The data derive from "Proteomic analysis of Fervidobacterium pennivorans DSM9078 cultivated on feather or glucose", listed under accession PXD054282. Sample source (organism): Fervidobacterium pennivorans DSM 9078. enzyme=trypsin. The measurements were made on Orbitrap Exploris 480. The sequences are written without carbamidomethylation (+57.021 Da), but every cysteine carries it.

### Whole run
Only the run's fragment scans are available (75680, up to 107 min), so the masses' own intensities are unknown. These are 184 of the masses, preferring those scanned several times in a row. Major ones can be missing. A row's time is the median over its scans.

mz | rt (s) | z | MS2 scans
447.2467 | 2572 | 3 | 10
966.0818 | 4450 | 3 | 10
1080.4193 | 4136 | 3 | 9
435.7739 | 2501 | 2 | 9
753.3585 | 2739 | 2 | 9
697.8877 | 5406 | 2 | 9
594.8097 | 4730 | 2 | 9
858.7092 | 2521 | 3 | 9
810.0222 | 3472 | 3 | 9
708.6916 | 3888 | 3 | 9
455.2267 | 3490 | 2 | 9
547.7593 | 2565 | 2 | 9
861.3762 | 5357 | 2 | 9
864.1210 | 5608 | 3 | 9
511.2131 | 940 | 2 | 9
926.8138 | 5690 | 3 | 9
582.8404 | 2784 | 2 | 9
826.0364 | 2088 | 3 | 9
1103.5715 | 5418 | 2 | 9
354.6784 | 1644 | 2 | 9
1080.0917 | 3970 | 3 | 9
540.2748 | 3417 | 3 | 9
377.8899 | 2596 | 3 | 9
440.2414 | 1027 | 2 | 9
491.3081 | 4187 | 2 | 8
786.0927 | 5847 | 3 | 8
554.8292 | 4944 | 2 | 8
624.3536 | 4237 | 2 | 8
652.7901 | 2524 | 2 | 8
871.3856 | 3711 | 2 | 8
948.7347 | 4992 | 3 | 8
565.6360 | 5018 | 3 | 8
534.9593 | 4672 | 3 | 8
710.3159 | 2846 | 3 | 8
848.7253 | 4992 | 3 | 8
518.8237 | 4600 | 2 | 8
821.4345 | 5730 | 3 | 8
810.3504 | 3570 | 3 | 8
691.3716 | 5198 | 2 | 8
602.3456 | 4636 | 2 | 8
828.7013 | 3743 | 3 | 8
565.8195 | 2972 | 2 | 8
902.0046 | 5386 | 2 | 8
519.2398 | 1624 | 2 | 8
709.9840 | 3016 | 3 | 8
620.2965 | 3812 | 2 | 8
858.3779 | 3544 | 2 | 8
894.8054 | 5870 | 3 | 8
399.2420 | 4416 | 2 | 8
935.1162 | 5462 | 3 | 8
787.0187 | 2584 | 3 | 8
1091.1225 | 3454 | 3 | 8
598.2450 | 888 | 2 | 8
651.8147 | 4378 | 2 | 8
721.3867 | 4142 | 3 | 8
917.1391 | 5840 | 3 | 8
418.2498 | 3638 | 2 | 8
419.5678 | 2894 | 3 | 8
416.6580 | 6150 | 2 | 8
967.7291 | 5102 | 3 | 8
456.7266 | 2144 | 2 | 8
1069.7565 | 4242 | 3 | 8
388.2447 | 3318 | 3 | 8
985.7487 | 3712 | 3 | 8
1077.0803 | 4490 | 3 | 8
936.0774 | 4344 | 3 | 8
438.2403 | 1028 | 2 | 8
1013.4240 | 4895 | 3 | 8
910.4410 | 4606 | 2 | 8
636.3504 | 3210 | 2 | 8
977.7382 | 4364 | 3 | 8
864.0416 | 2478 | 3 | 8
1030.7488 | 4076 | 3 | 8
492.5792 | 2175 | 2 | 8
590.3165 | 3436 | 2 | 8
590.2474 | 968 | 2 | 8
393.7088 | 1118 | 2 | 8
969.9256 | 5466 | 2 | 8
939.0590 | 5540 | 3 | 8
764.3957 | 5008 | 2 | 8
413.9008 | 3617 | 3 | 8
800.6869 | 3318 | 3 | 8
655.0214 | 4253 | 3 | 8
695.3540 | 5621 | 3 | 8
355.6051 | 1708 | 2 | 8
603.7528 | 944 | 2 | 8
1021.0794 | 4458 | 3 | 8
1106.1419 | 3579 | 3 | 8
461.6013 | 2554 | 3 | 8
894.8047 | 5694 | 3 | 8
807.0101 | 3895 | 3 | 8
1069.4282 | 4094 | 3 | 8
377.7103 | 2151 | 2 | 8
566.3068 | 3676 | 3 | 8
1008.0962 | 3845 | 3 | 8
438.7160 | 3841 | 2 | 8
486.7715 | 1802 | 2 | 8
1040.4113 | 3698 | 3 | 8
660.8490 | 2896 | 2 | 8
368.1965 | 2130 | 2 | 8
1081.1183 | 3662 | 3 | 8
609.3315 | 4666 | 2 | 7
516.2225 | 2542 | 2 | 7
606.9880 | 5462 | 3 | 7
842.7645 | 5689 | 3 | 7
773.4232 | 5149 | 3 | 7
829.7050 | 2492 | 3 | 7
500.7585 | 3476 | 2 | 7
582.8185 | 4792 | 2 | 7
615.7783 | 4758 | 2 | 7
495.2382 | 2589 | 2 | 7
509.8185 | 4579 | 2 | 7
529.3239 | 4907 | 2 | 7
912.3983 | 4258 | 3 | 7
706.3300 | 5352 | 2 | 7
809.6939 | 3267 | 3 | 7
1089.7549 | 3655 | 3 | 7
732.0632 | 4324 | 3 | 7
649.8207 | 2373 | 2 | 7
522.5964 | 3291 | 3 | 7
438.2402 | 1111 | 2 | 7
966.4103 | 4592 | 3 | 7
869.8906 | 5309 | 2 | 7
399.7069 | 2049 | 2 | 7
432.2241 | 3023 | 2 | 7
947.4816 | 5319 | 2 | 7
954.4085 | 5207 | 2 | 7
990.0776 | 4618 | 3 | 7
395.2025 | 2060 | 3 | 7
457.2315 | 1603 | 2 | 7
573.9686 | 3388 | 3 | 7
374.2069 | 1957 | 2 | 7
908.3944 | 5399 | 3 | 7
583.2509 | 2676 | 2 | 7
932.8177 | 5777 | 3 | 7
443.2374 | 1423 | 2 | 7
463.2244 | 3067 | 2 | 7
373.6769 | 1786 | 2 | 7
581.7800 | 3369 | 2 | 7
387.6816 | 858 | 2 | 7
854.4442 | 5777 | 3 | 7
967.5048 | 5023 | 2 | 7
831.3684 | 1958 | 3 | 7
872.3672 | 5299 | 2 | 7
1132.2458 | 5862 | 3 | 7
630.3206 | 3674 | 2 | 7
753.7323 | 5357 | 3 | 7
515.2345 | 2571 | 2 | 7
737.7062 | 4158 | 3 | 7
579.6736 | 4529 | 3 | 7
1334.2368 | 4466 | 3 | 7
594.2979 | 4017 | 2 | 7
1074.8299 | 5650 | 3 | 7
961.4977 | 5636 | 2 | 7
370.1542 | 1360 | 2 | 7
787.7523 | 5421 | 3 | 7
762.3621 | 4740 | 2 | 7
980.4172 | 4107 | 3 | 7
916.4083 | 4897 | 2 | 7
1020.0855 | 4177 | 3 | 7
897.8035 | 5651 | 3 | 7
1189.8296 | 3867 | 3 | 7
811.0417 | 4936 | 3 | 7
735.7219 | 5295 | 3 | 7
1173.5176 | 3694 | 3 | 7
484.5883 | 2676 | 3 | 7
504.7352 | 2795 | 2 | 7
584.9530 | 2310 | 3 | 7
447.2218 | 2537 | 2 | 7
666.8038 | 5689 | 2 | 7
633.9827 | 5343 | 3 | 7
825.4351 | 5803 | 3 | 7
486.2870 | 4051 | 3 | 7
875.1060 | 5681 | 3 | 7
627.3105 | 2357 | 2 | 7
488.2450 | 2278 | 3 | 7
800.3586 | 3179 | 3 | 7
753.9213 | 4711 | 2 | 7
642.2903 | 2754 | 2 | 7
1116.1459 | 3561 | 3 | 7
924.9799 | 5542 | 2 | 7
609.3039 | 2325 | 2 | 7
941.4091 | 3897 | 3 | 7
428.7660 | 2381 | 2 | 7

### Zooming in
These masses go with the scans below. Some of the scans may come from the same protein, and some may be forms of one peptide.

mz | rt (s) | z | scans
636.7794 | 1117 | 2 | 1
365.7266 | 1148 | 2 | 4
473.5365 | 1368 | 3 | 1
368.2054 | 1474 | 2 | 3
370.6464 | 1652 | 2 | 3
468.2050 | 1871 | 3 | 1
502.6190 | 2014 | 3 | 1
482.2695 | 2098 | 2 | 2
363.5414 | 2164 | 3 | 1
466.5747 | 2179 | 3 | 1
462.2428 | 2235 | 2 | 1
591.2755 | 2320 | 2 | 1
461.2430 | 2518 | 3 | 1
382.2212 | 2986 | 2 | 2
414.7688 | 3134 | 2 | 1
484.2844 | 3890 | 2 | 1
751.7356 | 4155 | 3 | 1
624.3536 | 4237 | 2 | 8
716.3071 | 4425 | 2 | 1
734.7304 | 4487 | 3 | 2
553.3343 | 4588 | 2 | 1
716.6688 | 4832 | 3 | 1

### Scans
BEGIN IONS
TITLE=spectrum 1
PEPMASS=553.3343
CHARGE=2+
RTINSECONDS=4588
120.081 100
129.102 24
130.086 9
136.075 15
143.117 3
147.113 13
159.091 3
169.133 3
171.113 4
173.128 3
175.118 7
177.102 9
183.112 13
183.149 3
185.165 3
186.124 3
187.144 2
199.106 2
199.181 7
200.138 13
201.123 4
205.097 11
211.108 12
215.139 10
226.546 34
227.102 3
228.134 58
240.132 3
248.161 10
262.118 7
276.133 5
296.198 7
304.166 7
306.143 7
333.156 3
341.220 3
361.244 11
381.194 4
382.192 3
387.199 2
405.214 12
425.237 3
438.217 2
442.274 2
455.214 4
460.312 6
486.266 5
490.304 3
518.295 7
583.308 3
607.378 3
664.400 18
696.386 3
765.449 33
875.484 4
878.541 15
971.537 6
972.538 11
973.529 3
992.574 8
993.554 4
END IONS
What it could be:
- LNITGFVITK [high]
Source protein: Signal recognition particle protein (ffh, H9UBY9)
Annotated peaks: 120.081 is imm. F; 228.134 is b(2); 765.449 is y(7); 129.102 is y(1)-H2O; 664.400 is y(6); 878.541 is y(8); 147.113 is y(1); 200.138 is a(2); 211.108 is b(2)-NH3; 405.214 is internal-TGFV; 205.097 is internal-GF; 361.244 is y(3); 248.161 is y(2); 215.139 is internal-IT; 130.086 is y(1)-NH3; 177.102 is internal-GF-CO; 992.574 is y(9); 306.143 is internal-TGF; 304.166 is internal-GFV; 460.312 is y(4); 341.220 is b(3); 425.237 is b(4)-NH3; 607.378 is y(5); 187.144 is internal-IT-CO

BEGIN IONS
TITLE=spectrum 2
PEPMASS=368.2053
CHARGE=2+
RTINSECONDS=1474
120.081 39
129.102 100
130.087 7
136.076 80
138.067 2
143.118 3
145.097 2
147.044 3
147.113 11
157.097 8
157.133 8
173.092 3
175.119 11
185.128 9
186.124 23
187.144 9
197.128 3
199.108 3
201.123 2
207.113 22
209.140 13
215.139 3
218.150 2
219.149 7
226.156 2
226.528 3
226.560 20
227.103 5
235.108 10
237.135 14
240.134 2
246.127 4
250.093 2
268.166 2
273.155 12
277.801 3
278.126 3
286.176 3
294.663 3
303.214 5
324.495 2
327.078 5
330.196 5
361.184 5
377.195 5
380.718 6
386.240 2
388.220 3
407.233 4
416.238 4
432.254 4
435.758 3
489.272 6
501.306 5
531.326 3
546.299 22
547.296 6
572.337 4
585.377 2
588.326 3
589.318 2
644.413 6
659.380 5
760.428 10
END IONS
What it could be:
- FVGVGEK [fairly high]
Source protein: Signal recognition particle protein (ffh, H9UBY9)
Annotated peaks: 129.102 is y(1)-H2O; 120.081 is imm. F; 147.113 is y(1); 219.149 is a(2); 130.087 is y(1)-NH3; 489.272 is y(5); 432.254 is y(4); 588.326 is y(6)
Probably mixed in: GVIATIGKGER/3 at m/z 367.55, with 157.097 is b(2); 175.119 is y(1); 361.184 is y(3); 546.299 is y(5); 659.380 is y(6); 760.428 is y(7)

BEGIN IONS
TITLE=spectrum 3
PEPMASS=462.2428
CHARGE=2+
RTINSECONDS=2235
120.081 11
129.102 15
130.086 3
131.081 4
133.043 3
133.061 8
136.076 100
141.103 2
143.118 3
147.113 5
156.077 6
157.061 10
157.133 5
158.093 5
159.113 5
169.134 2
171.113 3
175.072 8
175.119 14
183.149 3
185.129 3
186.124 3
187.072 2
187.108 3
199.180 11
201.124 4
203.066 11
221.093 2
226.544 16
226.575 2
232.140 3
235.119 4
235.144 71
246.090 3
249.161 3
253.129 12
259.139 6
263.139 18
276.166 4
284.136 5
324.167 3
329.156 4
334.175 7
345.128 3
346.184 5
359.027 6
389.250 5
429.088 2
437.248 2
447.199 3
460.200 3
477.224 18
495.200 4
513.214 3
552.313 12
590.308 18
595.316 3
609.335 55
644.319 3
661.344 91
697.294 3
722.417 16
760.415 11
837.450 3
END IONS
What it could be:
- YVALMNGR [high]
Source protein: Purine nucleoside phosphorylase (Ferpe_0172, H9U9Y0)
Annotated peaks: 136.076 is imm. Y; 661.344 is y(6); 235.144 is a(2); 263.139 is b(2); 477.224 is y(4); 590.308 is y(5); 175.119 is y(1); 760.415 is y(7); 334.175 is b(3); 158.093 is y(1)-NH3; 346.184 is y(3); 157.133 is internal-AL-CO; 329.156 is y(3)-NH3; 143.118 is internal-VA-CO; 460.200 is y(4)-NH3; 171.113 is internal-VA; 644.319 is y(6)-NH3; 232.140 is y(2); 185.129 is internal-AL; 246.090 is internal-MN

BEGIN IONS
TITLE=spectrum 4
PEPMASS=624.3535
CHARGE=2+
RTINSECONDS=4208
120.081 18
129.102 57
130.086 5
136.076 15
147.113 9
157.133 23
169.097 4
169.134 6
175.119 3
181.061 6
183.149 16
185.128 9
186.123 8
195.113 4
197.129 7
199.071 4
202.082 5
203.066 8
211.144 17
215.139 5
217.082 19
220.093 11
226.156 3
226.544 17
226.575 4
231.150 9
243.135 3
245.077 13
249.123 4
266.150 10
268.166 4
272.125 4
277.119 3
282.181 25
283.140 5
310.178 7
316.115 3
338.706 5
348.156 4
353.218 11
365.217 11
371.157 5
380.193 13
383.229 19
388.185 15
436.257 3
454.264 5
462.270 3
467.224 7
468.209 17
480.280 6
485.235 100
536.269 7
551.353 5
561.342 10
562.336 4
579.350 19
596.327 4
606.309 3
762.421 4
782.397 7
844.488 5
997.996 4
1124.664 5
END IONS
What it could be: no confident match

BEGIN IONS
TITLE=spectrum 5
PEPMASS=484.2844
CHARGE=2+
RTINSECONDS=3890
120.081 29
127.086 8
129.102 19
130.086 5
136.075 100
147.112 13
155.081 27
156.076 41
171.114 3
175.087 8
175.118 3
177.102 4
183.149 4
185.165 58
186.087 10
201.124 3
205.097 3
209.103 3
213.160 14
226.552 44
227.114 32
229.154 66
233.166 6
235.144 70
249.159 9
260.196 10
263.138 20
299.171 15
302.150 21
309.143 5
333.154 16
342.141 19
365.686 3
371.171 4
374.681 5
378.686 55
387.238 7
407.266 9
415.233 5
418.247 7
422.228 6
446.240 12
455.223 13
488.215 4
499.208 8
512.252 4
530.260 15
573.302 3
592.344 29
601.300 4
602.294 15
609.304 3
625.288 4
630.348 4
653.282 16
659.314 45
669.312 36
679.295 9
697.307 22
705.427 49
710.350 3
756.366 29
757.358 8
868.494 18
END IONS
What it could be:
- VYIGQFIK [high]
Source protein: Cob(I)alamin adenosyltransferase (Ferpe_1707, H9UE21)
Annotated peaks: 136.075 is imm. Y; 235.144 is a(2); 705.427 is y(6); 592.344 is y(5); 120.081 is imm. F; 263.138 is b(2); 129.102 is y(1)-H2O; 868.494 is y(7); 333.154 is internal-GQF; 299.171 is internal-IGQ; 147.112 is y(1); 446.240 is internal-IGQF; 260.196 is y(2); 407.266 is y(3); 130.086 is y(1)-NH3; 415.233 is b(4)-H2O

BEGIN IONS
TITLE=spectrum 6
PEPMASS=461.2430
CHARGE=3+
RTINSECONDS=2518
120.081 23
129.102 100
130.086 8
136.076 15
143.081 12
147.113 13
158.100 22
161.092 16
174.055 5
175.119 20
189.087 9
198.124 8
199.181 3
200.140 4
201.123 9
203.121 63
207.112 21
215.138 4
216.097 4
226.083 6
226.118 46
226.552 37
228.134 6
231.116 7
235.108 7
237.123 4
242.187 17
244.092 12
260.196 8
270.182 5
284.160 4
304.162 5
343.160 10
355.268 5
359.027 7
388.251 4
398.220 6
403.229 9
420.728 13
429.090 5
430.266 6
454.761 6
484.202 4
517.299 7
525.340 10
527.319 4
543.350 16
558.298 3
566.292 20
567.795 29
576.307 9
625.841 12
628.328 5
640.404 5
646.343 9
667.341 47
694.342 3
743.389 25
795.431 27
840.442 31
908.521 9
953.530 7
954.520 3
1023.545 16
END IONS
What it could be:
- MVQDIKTYVER [high]
Source protein: Purine nucleoside phosphorylase (Ferpe_0172, H9U9Y0)
Annotated peaks: 203.121 is a(2); 667.341 is y(5); 567.795 is y(9)-NH3²⁺; 795.431 is y(6); 566.292 is y(4); 175.119 is y(1); 1023.545 is y(8); 136.076 is imm. Y; 625.841 is y(10)²⁺; 343.160 is internal-VQD; 403.229 is y(3); 576.307 is y(9)²⁺; 908.521 is y(7); 231.116 is b(2); 398.220 is y(6)²⁺; 454.761 is y(7)²⁺; 304.162 is y(2)
Probably mixed in: STLKLPPEEQLK/3 at m/z 461.60, with 147.113 is y(1); 189.087 is b(2); 260.196 is y(2); 430.266 is b(4); 517.299 is y(4); 543.350 is b(5); 640.404 is b(6); 646.343 is y(5); 743.389 is y(6); 840.442 is y(7); 953.530 is y(8)

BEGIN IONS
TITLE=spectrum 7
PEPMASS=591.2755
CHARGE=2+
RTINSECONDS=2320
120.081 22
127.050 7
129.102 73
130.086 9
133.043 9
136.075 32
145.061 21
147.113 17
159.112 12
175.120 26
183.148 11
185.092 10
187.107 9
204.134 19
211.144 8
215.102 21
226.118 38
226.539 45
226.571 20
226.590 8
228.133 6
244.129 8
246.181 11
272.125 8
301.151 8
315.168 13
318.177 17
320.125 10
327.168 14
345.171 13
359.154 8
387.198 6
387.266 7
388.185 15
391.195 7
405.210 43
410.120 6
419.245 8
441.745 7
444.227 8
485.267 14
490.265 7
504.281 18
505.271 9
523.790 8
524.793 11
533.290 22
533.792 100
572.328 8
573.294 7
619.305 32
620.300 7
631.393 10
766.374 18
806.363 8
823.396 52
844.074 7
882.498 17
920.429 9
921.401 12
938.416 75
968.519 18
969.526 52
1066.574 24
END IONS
What it could be: unassigned

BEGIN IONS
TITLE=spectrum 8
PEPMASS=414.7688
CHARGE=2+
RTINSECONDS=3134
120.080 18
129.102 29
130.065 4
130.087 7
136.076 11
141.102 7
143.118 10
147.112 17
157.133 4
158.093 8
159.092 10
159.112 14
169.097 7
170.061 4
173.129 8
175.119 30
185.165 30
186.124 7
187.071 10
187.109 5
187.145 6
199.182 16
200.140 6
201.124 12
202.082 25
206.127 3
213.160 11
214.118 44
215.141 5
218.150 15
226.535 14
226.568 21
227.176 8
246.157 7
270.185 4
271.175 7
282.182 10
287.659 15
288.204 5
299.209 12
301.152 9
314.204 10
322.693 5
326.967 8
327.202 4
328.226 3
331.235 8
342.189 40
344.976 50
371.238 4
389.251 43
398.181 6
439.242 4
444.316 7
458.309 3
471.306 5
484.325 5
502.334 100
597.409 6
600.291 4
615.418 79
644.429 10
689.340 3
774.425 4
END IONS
What it could be:
- GGVILTIR [fairly high]
Source protein: Signal recognition particle protein (ffh, H9UBY9)
Annotated peaks: 502.334 is y(4); 615.418 is y(5); 214.118 is b(3); 389.251 is y(3); 175.119 is y(1); 299.209 is y(5)-H2O²⁺; 158.093 is y(1)-NH3; 271.175 is y(2)-NH3; 186.124 is a(3); 597.409 is y(5)-H2O; 484.325 is y(4)-H2O; 288.204 is y(2); 327.202 is b(4); 371.238 is y(3)-H2O

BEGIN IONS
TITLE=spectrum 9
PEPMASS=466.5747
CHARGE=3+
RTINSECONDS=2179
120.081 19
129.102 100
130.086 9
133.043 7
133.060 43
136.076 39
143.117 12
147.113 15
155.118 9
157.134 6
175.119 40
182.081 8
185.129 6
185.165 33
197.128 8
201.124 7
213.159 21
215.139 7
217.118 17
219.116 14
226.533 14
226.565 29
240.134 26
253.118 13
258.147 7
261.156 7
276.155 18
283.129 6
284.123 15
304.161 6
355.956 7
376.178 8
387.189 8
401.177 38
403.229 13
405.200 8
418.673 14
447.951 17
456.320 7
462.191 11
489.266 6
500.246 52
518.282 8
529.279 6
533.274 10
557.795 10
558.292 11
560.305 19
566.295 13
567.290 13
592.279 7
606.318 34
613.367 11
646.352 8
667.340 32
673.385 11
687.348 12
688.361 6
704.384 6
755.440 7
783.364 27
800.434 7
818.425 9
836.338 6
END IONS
Compared with scan 6, the neutral mass is about 16.00 Da heavier. Shared peaks include that scan's y(1), y(2), y(3), y(4) and y(5).
What it could be:
- M(ox)VQDIKTYVER [high]
Source protein: Purine nucleoside phosphorylase (Ferpe_0172, H9U9Y0)
Annotated peaks: 175.119 is y(1); 136.076 is imm. Y; 667.340 is y(5); 219.116 is a(2); 566.295 is y(4); 403.229 is y(3); 304.161 is y(2)

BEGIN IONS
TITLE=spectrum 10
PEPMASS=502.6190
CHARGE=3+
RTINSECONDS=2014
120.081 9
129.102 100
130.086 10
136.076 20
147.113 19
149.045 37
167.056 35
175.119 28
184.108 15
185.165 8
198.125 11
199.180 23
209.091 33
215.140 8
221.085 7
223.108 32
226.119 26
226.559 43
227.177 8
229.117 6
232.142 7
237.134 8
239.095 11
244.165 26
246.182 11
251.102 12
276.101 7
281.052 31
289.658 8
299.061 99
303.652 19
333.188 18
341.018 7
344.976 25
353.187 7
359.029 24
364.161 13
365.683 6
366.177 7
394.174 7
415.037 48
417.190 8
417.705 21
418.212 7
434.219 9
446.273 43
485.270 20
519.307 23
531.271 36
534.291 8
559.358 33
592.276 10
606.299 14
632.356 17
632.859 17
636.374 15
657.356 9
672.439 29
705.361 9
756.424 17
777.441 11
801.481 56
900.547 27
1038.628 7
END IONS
What it could be:
- NKPEHVEIILTGR [high]
Source protein: Cob(I)alamin adenosyltransferase (Ferpe_1707, H9UE21)
Annotated peaks: 801.481 is y(7); 446.273 is y(4); 559.358 is y(5); 672.439 is y(6); 175.119 is y(1); 900.547 is y(8); 226.119 is b(2)-NH3; 519.307 is y(9)²⁺; 417.705 is b(7)²⁺; 303.652 is b(5)²⁺; 333.188 is y(3); 632.859 is y(11)²⁺+i; 632.356 is y(11)²⁺; 606.299 is b(5); 364.161 is internal-PEH; 592.276 is internal-PEHVE; 705.361 is b(6); 657.356 is b(12)-H2O²⁺; 366.177 is internal-EHV; 232.142 is y(2); 353.187 is b(6)²⁺

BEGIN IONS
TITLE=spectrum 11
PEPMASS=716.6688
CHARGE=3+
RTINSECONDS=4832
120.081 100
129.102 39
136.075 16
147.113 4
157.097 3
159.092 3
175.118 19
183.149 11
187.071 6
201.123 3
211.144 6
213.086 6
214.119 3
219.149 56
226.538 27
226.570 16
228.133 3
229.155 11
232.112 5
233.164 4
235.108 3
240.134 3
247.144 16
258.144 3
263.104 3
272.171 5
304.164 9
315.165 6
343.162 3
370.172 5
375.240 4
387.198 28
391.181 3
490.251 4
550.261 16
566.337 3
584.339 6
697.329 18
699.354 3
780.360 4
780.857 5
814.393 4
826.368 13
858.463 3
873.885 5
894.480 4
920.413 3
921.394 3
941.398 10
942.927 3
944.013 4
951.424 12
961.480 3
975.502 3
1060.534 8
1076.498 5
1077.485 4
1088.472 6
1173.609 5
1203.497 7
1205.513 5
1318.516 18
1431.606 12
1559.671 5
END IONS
What it could be:
- FVGVGEKIDDFDEFYPDR [high]
Source protein: Signal recognition particle protein (ffh, H9UBY9)
Annotated peaks: 120.081 is imm. F; 219.149 is a(2); 129.102 is internal-VG-CO; 387.198 is y(3); 175.118 is y(1); 1318.516 is y(10); 697.329 is y(5); 247.144 is b(2); 136.075 is imm. Y; 550.261 is y(4); 826.368 is y(6); 951.424 is y(16)²⁺; 1431.606 is y(11); 941.398 is y(7); 304.164 is b(3); 1060.534 is b(10); 1203.497 is y(9); 187.071 is internal-GE; 1088.472 is y(8); 213.086 is internal-PD; 315.165 is internal-GEK; 370.172 is y(3)-NH3; 780.857 is y(12)²⁺+i; 780.360 is y(12)²⁺; 157.097 is internal-VG; 263.104 is internal-DF; 235.108 is internal-DF-CO; 942.927 is y(16)-NH3²⁺; 258.144 is internal-EK; 240.134 is internal-EK-H2O; 343.162 is internal-GVGE; 214.119 is internal-GVG

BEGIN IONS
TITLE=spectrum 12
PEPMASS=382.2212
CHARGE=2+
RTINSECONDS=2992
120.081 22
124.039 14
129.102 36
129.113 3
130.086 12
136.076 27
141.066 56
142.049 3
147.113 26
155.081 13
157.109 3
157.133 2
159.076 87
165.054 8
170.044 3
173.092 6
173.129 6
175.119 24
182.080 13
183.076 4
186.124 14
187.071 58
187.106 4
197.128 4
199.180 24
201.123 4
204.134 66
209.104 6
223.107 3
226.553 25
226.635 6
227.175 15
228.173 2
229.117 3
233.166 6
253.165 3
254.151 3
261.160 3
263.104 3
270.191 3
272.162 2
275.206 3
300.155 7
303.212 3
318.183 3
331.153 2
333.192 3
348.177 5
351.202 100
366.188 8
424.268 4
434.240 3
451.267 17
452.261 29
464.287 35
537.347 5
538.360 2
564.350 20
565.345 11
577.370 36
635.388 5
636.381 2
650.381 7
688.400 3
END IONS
What it could be:
- GELIFGK [high]
Source protein: Purine nucleoside phosphorylase (Ferpe_0172, H9U9Y0)
Annotated peaks: 351.202 is y(3); 159.076 is a(2); 204.134 is y(2); 187.071 is b(2); 577.370 is y(5); 129.102 is y(1)-H2O; 464.287 is y(4); 147.113 is y(1); 199.180 is internal-LI-CO; 120.081 is imm. F; 227.175 is internal-LI; 186.124 is y(2)-H2O; 130.086 is y(1)-NH3; 300.155 is b(3); 233.166 is internal-IF-CO; 187.106 is y(2)-NH3; 261.160 is internal-IF; 318.183 is internal-IFG; 688.400 is y(6)-H2O; 333.192 is y(3)-H2O; 272.162 is a(3)

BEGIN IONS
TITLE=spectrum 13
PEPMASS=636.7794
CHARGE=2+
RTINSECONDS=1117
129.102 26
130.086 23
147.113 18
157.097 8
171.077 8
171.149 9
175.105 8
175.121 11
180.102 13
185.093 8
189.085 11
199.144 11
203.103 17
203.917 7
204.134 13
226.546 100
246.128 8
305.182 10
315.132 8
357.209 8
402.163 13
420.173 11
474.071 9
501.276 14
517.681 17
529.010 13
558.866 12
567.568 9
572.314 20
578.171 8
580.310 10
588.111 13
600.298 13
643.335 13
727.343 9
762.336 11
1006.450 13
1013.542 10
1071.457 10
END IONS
What it could be:
- TTNDNM(ox)GAFTGK [high]
Source protein: Iron-only hydrogenase system regulator (Ferpe_0290, H9UA88)
Annotated peaks: 129.102 is y(1)-H2O; 130.086 is y(1)-NH3; 147.113 is y(1); 203.103 is b(2); 204.134 is y(2); 305.182 is y(3); 580.310 is y(6); 727.343 is y(7); 185.093 is b(2)-H2O; 175.105 is a(2)

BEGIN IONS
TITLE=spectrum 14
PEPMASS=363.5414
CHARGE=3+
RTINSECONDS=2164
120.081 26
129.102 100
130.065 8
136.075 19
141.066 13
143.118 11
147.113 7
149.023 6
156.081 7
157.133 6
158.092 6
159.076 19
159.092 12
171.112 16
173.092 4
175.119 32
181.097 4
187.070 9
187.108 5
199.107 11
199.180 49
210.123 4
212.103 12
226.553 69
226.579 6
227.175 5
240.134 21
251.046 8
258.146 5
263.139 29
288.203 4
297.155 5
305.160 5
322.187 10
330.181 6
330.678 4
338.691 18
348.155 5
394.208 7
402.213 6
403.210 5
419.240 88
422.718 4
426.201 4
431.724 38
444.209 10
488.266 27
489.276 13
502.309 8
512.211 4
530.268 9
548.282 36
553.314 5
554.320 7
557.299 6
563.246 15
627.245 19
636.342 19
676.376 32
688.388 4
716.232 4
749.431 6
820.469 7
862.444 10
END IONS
What it could be:
- LLGEKEPFR [high]
Source protein: Signal recognition particle protein (ffh, H9UBY9)
Annotated peaks: 419.240 is y(3); 199.180 is a(2); 431.724 is y(7)²⁺; 548.282 is y(4); 676.376 is y(5); 175.119 is y(1); 488.266 is y(8)²⁺; 120.081 is imm. F; 240.134 is internal-EK-H2O; 159.076 is internal-GE-CO; 338.691 is y(5)²⁺; 171.112 is internal-LG; 143.118 is internal-LG-CO; 322.187 is y(2); 444.209 is internal-GEKE; 862.444 is y(7); 530.268 is y(4)-H2O; 187.070 is internal-GE; 394.208 is y(6)-H2O²⁺; 330.181 is y(5)-NH3²⁺; 158.092 is y(1)-NH3; 402.213 is y(3)-NH3; 305.160 is y(2)-NH3; 258.146 is internal-EK; 403.210 is y(6)²⁺; 227.175 is b(2); 422.718 is y(7)-H2O²⁺; 210.123 is y(3)²⁺

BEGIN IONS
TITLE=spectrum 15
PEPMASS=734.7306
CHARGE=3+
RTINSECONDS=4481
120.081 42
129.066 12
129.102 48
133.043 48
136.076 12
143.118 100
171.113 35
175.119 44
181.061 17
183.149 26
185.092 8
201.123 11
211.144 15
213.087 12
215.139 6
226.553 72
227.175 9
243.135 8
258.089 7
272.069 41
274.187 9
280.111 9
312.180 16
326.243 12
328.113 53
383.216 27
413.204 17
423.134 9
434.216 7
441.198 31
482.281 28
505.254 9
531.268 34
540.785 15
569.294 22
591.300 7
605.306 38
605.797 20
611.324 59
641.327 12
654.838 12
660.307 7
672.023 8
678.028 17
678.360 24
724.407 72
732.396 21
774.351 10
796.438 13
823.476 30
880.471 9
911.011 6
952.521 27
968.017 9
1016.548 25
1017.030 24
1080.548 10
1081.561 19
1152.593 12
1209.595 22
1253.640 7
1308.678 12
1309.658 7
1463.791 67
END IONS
What it could be:
- AVPDDLKPLTAEEVLEVAHR [high]
Source protein: Purine nucleoside phosphorylase (Ferpe_0172, H9U9Y0)
Annotated peaks: 143.118 is a(2); 724.407 is y(6); 1463.791 is y(13); 611.324 is y(5); 328.113 is internal-PDD; 175.119 is y(1); 171.113 is b(2); 441.198 is internal-PDDL; 823.476 is y(7); 482.281 is y(4); 383.216 is y(3); 952.521 is y(8); 183.149 is internal-PL-CO; 1016.548 is y(18)²⁺; 678.360 is y(18)³⁺+i; 569.294 is internal-PDDLK; 732.396 is y(13)²⁺; 1081.561 is y(9); 678.028 is y(18)³⁺; 312.180 is y(2); 211.144 is internal-PL; 796.438 is b(15)²⁺; 1152.593 is y(10); 213.087 is internal-PD; 968.017 is y(17)²⁺; 243.135 is internal-LE; 185.092 is internal-PD-CO; 1253.640 is y(11); 215.139 is internal-LT

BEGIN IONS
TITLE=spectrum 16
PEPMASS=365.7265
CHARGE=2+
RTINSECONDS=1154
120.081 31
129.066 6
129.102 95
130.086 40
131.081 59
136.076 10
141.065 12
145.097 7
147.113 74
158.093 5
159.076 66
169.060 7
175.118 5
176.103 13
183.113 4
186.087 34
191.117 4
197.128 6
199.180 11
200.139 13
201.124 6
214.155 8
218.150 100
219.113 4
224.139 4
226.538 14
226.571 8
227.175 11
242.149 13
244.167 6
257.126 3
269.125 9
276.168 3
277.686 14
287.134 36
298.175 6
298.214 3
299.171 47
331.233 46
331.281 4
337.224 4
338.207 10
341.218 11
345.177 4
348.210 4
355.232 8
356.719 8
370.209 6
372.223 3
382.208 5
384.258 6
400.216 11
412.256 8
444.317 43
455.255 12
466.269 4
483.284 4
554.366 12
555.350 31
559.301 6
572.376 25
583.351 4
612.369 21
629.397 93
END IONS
What it could be:
- TGQLIAK [high]
Source protein: Purine nucleoside phosphorylase (Ferpe_0172, H9U9Y0)
Annotated peaks: 218.150 is y(2); 129.102 is y(1)-H2O; 629.397 is y(6); 147.113 is y(1); 159.076 is b(2); 131.081 is a(2); 299.171 is internal-GQL; 331.233 is y(3); 444.317 is y(4); 130.086 is y(1)-NH3; 287.134 is b(3); 186.087 is internal-GQ; 555.350 is y(5)-NH3; 572.376 is y(5); 612.369 is y(6)-NH3; 200.139 is y(2)-H2O; 242.149 is internal-QL; 141.065 is b(2)-H2O; 227.175 is internal-LI; 199.180 is internal-LI-CO; 400.216 is b(4); 269.125 is b(3)-H2O; 355.232 is internal-QLI; 412.256 is internal-GQLI; 214.155 is internal-QL-CO; 356.719 is parent-H2O²⁺; 201.124 is y(2)-NH3; 382.208 is b(4)-H2O; 158.093 is internal-GQ-CO; 372.223 is a(4); 298.214 is internal-LIA

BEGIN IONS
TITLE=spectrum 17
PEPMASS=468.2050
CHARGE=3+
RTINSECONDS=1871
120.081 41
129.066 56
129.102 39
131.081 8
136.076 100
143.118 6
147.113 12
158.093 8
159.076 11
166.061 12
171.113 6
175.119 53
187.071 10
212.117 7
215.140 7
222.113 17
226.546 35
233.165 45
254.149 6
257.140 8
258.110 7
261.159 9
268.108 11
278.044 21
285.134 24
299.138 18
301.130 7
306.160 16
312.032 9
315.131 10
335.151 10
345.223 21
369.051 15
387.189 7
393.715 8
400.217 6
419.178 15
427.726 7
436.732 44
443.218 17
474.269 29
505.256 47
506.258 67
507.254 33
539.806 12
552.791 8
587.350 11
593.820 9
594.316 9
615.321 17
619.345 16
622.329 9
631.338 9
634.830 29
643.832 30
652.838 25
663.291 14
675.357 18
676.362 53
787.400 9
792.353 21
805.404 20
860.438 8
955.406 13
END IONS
What it could be:
- FHYYEGYHMR [high]
Source protein: Purine nucleoside phosphorylase (Ferpe_0172, H9U9Y0)
Annotated peaks: 136.076 is imm. Y; 175.119 is y(1); 120.081 is imm. F; 285.134 is b(2); 792.353 is y(6); 443.218 is y(3); 222.113 is y(3)²⁺; 306.160 is y(2); 955.406 is y(7); 158.093 is y(1)-NH3; 257.140 is a(2)

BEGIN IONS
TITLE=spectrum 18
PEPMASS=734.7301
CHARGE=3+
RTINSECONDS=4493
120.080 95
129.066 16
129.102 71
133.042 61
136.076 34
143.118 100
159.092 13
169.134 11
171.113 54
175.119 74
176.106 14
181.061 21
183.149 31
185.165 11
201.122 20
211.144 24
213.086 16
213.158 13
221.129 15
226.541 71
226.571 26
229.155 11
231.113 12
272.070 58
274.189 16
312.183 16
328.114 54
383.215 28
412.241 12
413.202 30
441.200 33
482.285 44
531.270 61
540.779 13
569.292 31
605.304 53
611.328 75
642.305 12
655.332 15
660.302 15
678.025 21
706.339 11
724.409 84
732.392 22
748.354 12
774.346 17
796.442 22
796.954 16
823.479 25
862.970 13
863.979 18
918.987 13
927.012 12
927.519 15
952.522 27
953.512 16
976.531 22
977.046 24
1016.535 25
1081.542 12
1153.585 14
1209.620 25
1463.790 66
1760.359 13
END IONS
Same precursor as scan 15 and at about the same time. Shared peaks include scan 15's y(5), y(6), y(7), y(8), y(13), y(13)²⁺, y(18)²⁺ and y(18)³⁺.
What it could be:
- AVPDDLKPLTAEEVLEVAHR [high]
Source protein: Purine nucleoside phosphorylase (Ferpe_0172, H9U9Y0)
Annotated peaks: 143.118 is a(2); 724.409 is y(6); 611.328 is y(5); 175.119 is y(1); 1463.790 is y(13); 171.113 is b(2); 328.114 is internal-PDD; 482.285 is y(4); 441.200 is internal-PDDL; 569.292 is internal-PDDLK; 383.215 is y(3); 952.522 is y(8); 823.479 is y(7); 1016.535 is y(18)²⁺; 732.392 is y(13)²⁺; 796.442 is b(15)²⁺; 678.025 is y(18)³⁺; 312.183 is y(2); 412.241 is y(7)²⁺

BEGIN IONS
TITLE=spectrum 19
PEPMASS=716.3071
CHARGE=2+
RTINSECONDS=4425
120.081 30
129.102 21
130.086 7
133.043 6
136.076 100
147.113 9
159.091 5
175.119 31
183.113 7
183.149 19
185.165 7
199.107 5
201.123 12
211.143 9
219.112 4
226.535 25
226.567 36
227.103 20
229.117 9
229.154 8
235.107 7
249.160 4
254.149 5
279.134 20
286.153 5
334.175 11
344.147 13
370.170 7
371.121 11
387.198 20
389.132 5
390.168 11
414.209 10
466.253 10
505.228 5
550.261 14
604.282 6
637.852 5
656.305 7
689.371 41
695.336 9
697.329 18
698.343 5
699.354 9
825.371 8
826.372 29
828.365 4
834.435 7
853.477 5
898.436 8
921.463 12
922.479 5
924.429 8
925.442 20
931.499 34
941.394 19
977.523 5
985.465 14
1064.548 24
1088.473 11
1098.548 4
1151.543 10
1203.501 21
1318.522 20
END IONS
Relative to scan 11, this peptide measures about 716.38 Da lighter. Recurring here: that scan's y(3), y(4), y(5), y(6), y(7), y(8), y(9) and y(10). Moved by the same mass: that scan's b(10) to 344.147 (b(3) here).
What it could be:
- IDDFDEFYPDR [high]
Source protein: Signal recognition particle protein (ffh, H9UBY9)
Annotated peaks: 136.076 is imm. Y; 175.119 is y(1); 120.081 is imm. F; 826.372 is y(6); 1203.501 is y(9); 1318.522 is y(10); 387.198 is y(3); 941.394 is y(7); 697.329 is y(5); 550.261 is y(4); 344.147 is b(3); 201.123 is a(2); 1088.473 is y(8); 229.117 is b(2); 370.170 is y(3)-NH3
Probably mixed in: LGYLSEIAQM(ox)YK/2 at m/z 716.36, with 147.113 is y(1); 334.175 is b(3); 656.305 is y(5); 898.436 is y(7); 985.465 is y(8); 1098.548 is y(9)

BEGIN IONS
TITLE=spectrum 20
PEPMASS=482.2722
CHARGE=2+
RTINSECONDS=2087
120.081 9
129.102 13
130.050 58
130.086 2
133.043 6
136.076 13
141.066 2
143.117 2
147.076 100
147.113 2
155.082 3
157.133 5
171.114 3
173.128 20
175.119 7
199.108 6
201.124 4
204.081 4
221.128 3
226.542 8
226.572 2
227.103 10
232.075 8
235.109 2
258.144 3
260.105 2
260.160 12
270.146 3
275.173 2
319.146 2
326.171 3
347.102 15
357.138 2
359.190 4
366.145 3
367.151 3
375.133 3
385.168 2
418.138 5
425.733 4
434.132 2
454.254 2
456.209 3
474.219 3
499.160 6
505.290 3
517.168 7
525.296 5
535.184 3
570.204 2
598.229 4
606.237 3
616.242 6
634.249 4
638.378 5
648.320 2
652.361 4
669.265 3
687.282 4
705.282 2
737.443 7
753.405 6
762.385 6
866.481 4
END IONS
What it could be:
- PEVIAAAHR [fairly high]
Source protein: Purine nucleoside phosphorylase (Ferpe_0172, H9U9Y0)
Annotated peaks: 227.103 is b(2); 737.443 is y(7); 175.119 is y(1); 199.108 is a(2); 525.296 is y(5); 638.378 is y(6); 652.361 is b(7); 866.481 is y(8); 326.171 is b(3); 454.254 is y(4)

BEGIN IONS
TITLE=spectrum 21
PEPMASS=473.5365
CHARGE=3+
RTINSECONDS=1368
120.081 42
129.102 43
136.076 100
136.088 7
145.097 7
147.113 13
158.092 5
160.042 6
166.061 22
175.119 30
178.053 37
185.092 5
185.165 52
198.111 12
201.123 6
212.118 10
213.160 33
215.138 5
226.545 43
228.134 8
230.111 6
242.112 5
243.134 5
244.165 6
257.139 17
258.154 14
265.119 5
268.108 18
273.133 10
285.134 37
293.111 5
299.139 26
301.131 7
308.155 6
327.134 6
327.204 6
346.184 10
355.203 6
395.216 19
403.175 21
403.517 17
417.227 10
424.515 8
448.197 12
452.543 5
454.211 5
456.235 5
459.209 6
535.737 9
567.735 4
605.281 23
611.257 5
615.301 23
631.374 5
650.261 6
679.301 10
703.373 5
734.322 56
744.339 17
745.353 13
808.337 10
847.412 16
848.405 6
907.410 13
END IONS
Compared with scan 17, the neutral mass is about 15.99 Da heavier. The peaks in common include that scan's b(2) and y(1). Moved by the same mass, divided by the ion's charge: that scan's y(3) to 459.209, y(3)²⁺ to 230.111, y(6) to 808.337.
What it could be:
- FHYYEGYHM(ox)R [high]
Source protein: Purine nucleoside phosphorylase (Ferpe_0172, H9U9Y0)
Annotated peaks: 136.076 is imm. Y; 120.081 is imm. F; 285.134 is b(2); 175.119 is y(1); 615.301 is y(5)-CH4SO; 395.216 is y(3)-CH4SO; 257.139 is a(2); 744.339 is y(6)-CH4SO; 258.154 is y(2)-CH4SO; 448.197 is b(3); 198.111 is y(3)-CH4SO²⁺; 808.337 is y(6); 679.301 is y(5); 535.737 is y(8)-CH4SO²⁺; 424.515 is y(9)³⁺; 459.209 is y(3); 230.111 is y(3)²⁺; 158.092 is y(1)-NH3; 611.257 is b(4); 567.735 is y(8)²⁺

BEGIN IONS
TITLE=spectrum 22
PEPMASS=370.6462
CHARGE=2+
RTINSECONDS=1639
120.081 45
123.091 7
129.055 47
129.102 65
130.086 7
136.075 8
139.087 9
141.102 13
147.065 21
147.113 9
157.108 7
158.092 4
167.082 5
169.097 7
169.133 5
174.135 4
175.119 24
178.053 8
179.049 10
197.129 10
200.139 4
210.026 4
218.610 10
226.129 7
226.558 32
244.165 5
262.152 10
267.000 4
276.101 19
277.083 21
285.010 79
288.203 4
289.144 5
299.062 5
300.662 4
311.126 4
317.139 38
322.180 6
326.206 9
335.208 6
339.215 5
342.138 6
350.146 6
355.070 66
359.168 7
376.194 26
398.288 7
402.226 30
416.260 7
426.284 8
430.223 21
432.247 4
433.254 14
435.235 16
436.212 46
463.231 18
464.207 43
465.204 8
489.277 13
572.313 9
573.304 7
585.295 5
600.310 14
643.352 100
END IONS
What it could be: not identified

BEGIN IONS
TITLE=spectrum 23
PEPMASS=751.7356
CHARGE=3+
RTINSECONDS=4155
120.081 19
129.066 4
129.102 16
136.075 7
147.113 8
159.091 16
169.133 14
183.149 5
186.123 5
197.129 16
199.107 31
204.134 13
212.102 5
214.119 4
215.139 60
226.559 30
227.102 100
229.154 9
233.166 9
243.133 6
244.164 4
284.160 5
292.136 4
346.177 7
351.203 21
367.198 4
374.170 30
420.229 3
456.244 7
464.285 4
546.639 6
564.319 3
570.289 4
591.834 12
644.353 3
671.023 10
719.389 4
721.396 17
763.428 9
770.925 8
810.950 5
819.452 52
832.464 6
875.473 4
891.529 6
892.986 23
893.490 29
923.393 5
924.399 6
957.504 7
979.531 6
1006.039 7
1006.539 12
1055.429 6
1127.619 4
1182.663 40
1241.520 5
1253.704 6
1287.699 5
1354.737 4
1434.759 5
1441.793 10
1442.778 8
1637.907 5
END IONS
Relative to scan 12, this peptide measures about 1489.76 Da heavier. Shared peaks include scan 12's y(1), y(2), y(3) and y(4).
What it could be:
- EIPEFPVSTAPGHKGELIFGK [high]
Source protein: Purine nucleoside phosphorylase (Ferpe_0172, H9U9Y0)
Annotated peaks: 227.102 is internal-PE; 215.139 is a(2); 819.452 is y(16)²⁺; 1182.663 is y(11); 199.107 is internal-PE-CO; 374.170 is internal-PEF; 893.490 is y(17)²⁺+i; 892.986 is y(17)²⁺; 351.203 is y(3); 120.081 is imm. F; 721.396 is y(14)²⁺; 197.129 is internal-PV; 129.102 is y(1)-H2O; 169.133 is internal-PV-CO; 204.134 is y(2); 1006.539 is y(19)²⁺+i; 591.834 is y(11)²⁺; 671.023 is y(19)³⁺; 1441.793 is y(14); 763.428 is y(7); 147.113 is y(1); 770.925 is y(15)²⁺; 456.244 is internal-PVSTA; 1006.039 is y(19)²⁺; 957.504 is y(18)²⁺; 891.529 is y(8); 1253.704 is y(12); 243.133 is b(2); 284.160 is internal-PVS; 1637.907 is y(16); 186.123 is y(2)-H2O; 810.950 is y(16)-NH3²⁺; 464.285 is y(4); 570.289 is internal-PEFPV; 1354.737 is y(13)

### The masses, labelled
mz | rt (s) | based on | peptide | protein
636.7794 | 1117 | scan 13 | TTNDNM(ox)GAFTGK | Iron-only hydrogenase system regulator (H9UA88)
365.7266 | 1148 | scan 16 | TGQLIAK | Purine nucleoside phosphorylase (H9U9Y0)
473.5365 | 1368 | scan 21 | FHYYEGYHM(ox)R | Purine nucleoside phosphorylase (H9U9Y0)
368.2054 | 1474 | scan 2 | FVGVGEK | ffh
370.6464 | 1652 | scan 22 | unknown | -
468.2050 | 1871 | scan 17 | FHYYEGYHMR | Purine nucleoside phosphorylase (H9U9Y0)
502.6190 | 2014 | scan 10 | NKPEHVEIILTGR | Cob(I)alamin adenosyltransferase (H9UE21)
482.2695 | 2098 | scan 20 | PEVIAAAHR | Purine nucleoside phosphorylase (H9U9Y0)
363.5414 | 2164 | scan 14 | LLGEKEPFR | ffh
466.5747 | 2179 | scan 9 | M(ox)VQDIKTYVER | Purine nucleoside phosphorylase (H9U9Y0)
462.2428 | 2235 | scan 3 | YVALMNGR | Purine nucleoside phosphorylase (H9U9Y0)
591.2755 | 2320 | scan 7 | unknown | -
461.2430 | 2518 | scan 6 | MVQDIKTYVER | Purine nucleoside phosphorylase (H9U9Y0)
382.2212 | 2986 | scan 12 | GELIFGK | Purine nucleoside phosphorylase (H9U9Y0)
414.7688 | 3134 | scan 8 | GGVILTIR | ffh
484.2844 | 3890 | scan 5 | VYIGQFIK | Cob(I)alamin adenosyltransferase (H9UE21)
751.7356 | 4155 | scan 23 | EIPEFPVSTAPGHKGELIFGK | Purine nucleoside phosphorylase (H9U9Y0)
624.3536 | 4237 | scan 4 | unknown | -
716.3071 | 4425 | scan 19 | IDDFDEFYPDR | ffh
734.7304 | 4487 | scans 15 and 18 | AVPDDLKPLTAEEVLEVAHR | Purine nucleoside phosphorylase (H9U9Y0)
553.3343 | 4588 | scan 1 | LNITGFVITK | ffh
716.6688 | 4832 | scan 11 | FVGVGEKIDDFDEFYPDR | ffh

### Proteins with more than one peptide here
- Scans 1, 2, 8, 11, 14 and 19: 6 peptides of Signal recognition particle protein (ffh, H9UBY9). These scans cover residues 85-93, 236-245, 252-259 and 268-285 of its 434 residues.
- Scans 3, 6, 9, 12, 15, 16, 17, 18, 20, 21 and 23: 8 peptides of Purine nucleoside phosphorylase (Ferpe_0172, H9U9Y0). These scans cover residues 1-11, 54-74, 79-96, 220-228 and 242-268 of its 277 residues.
- Scans 5 and 10: 2 peptides of Cob(I)alamin adenosyltransferase (Ferpe_1707, H9UE21). These scans cover residues 41-48 and 131-143 of its 178 residues.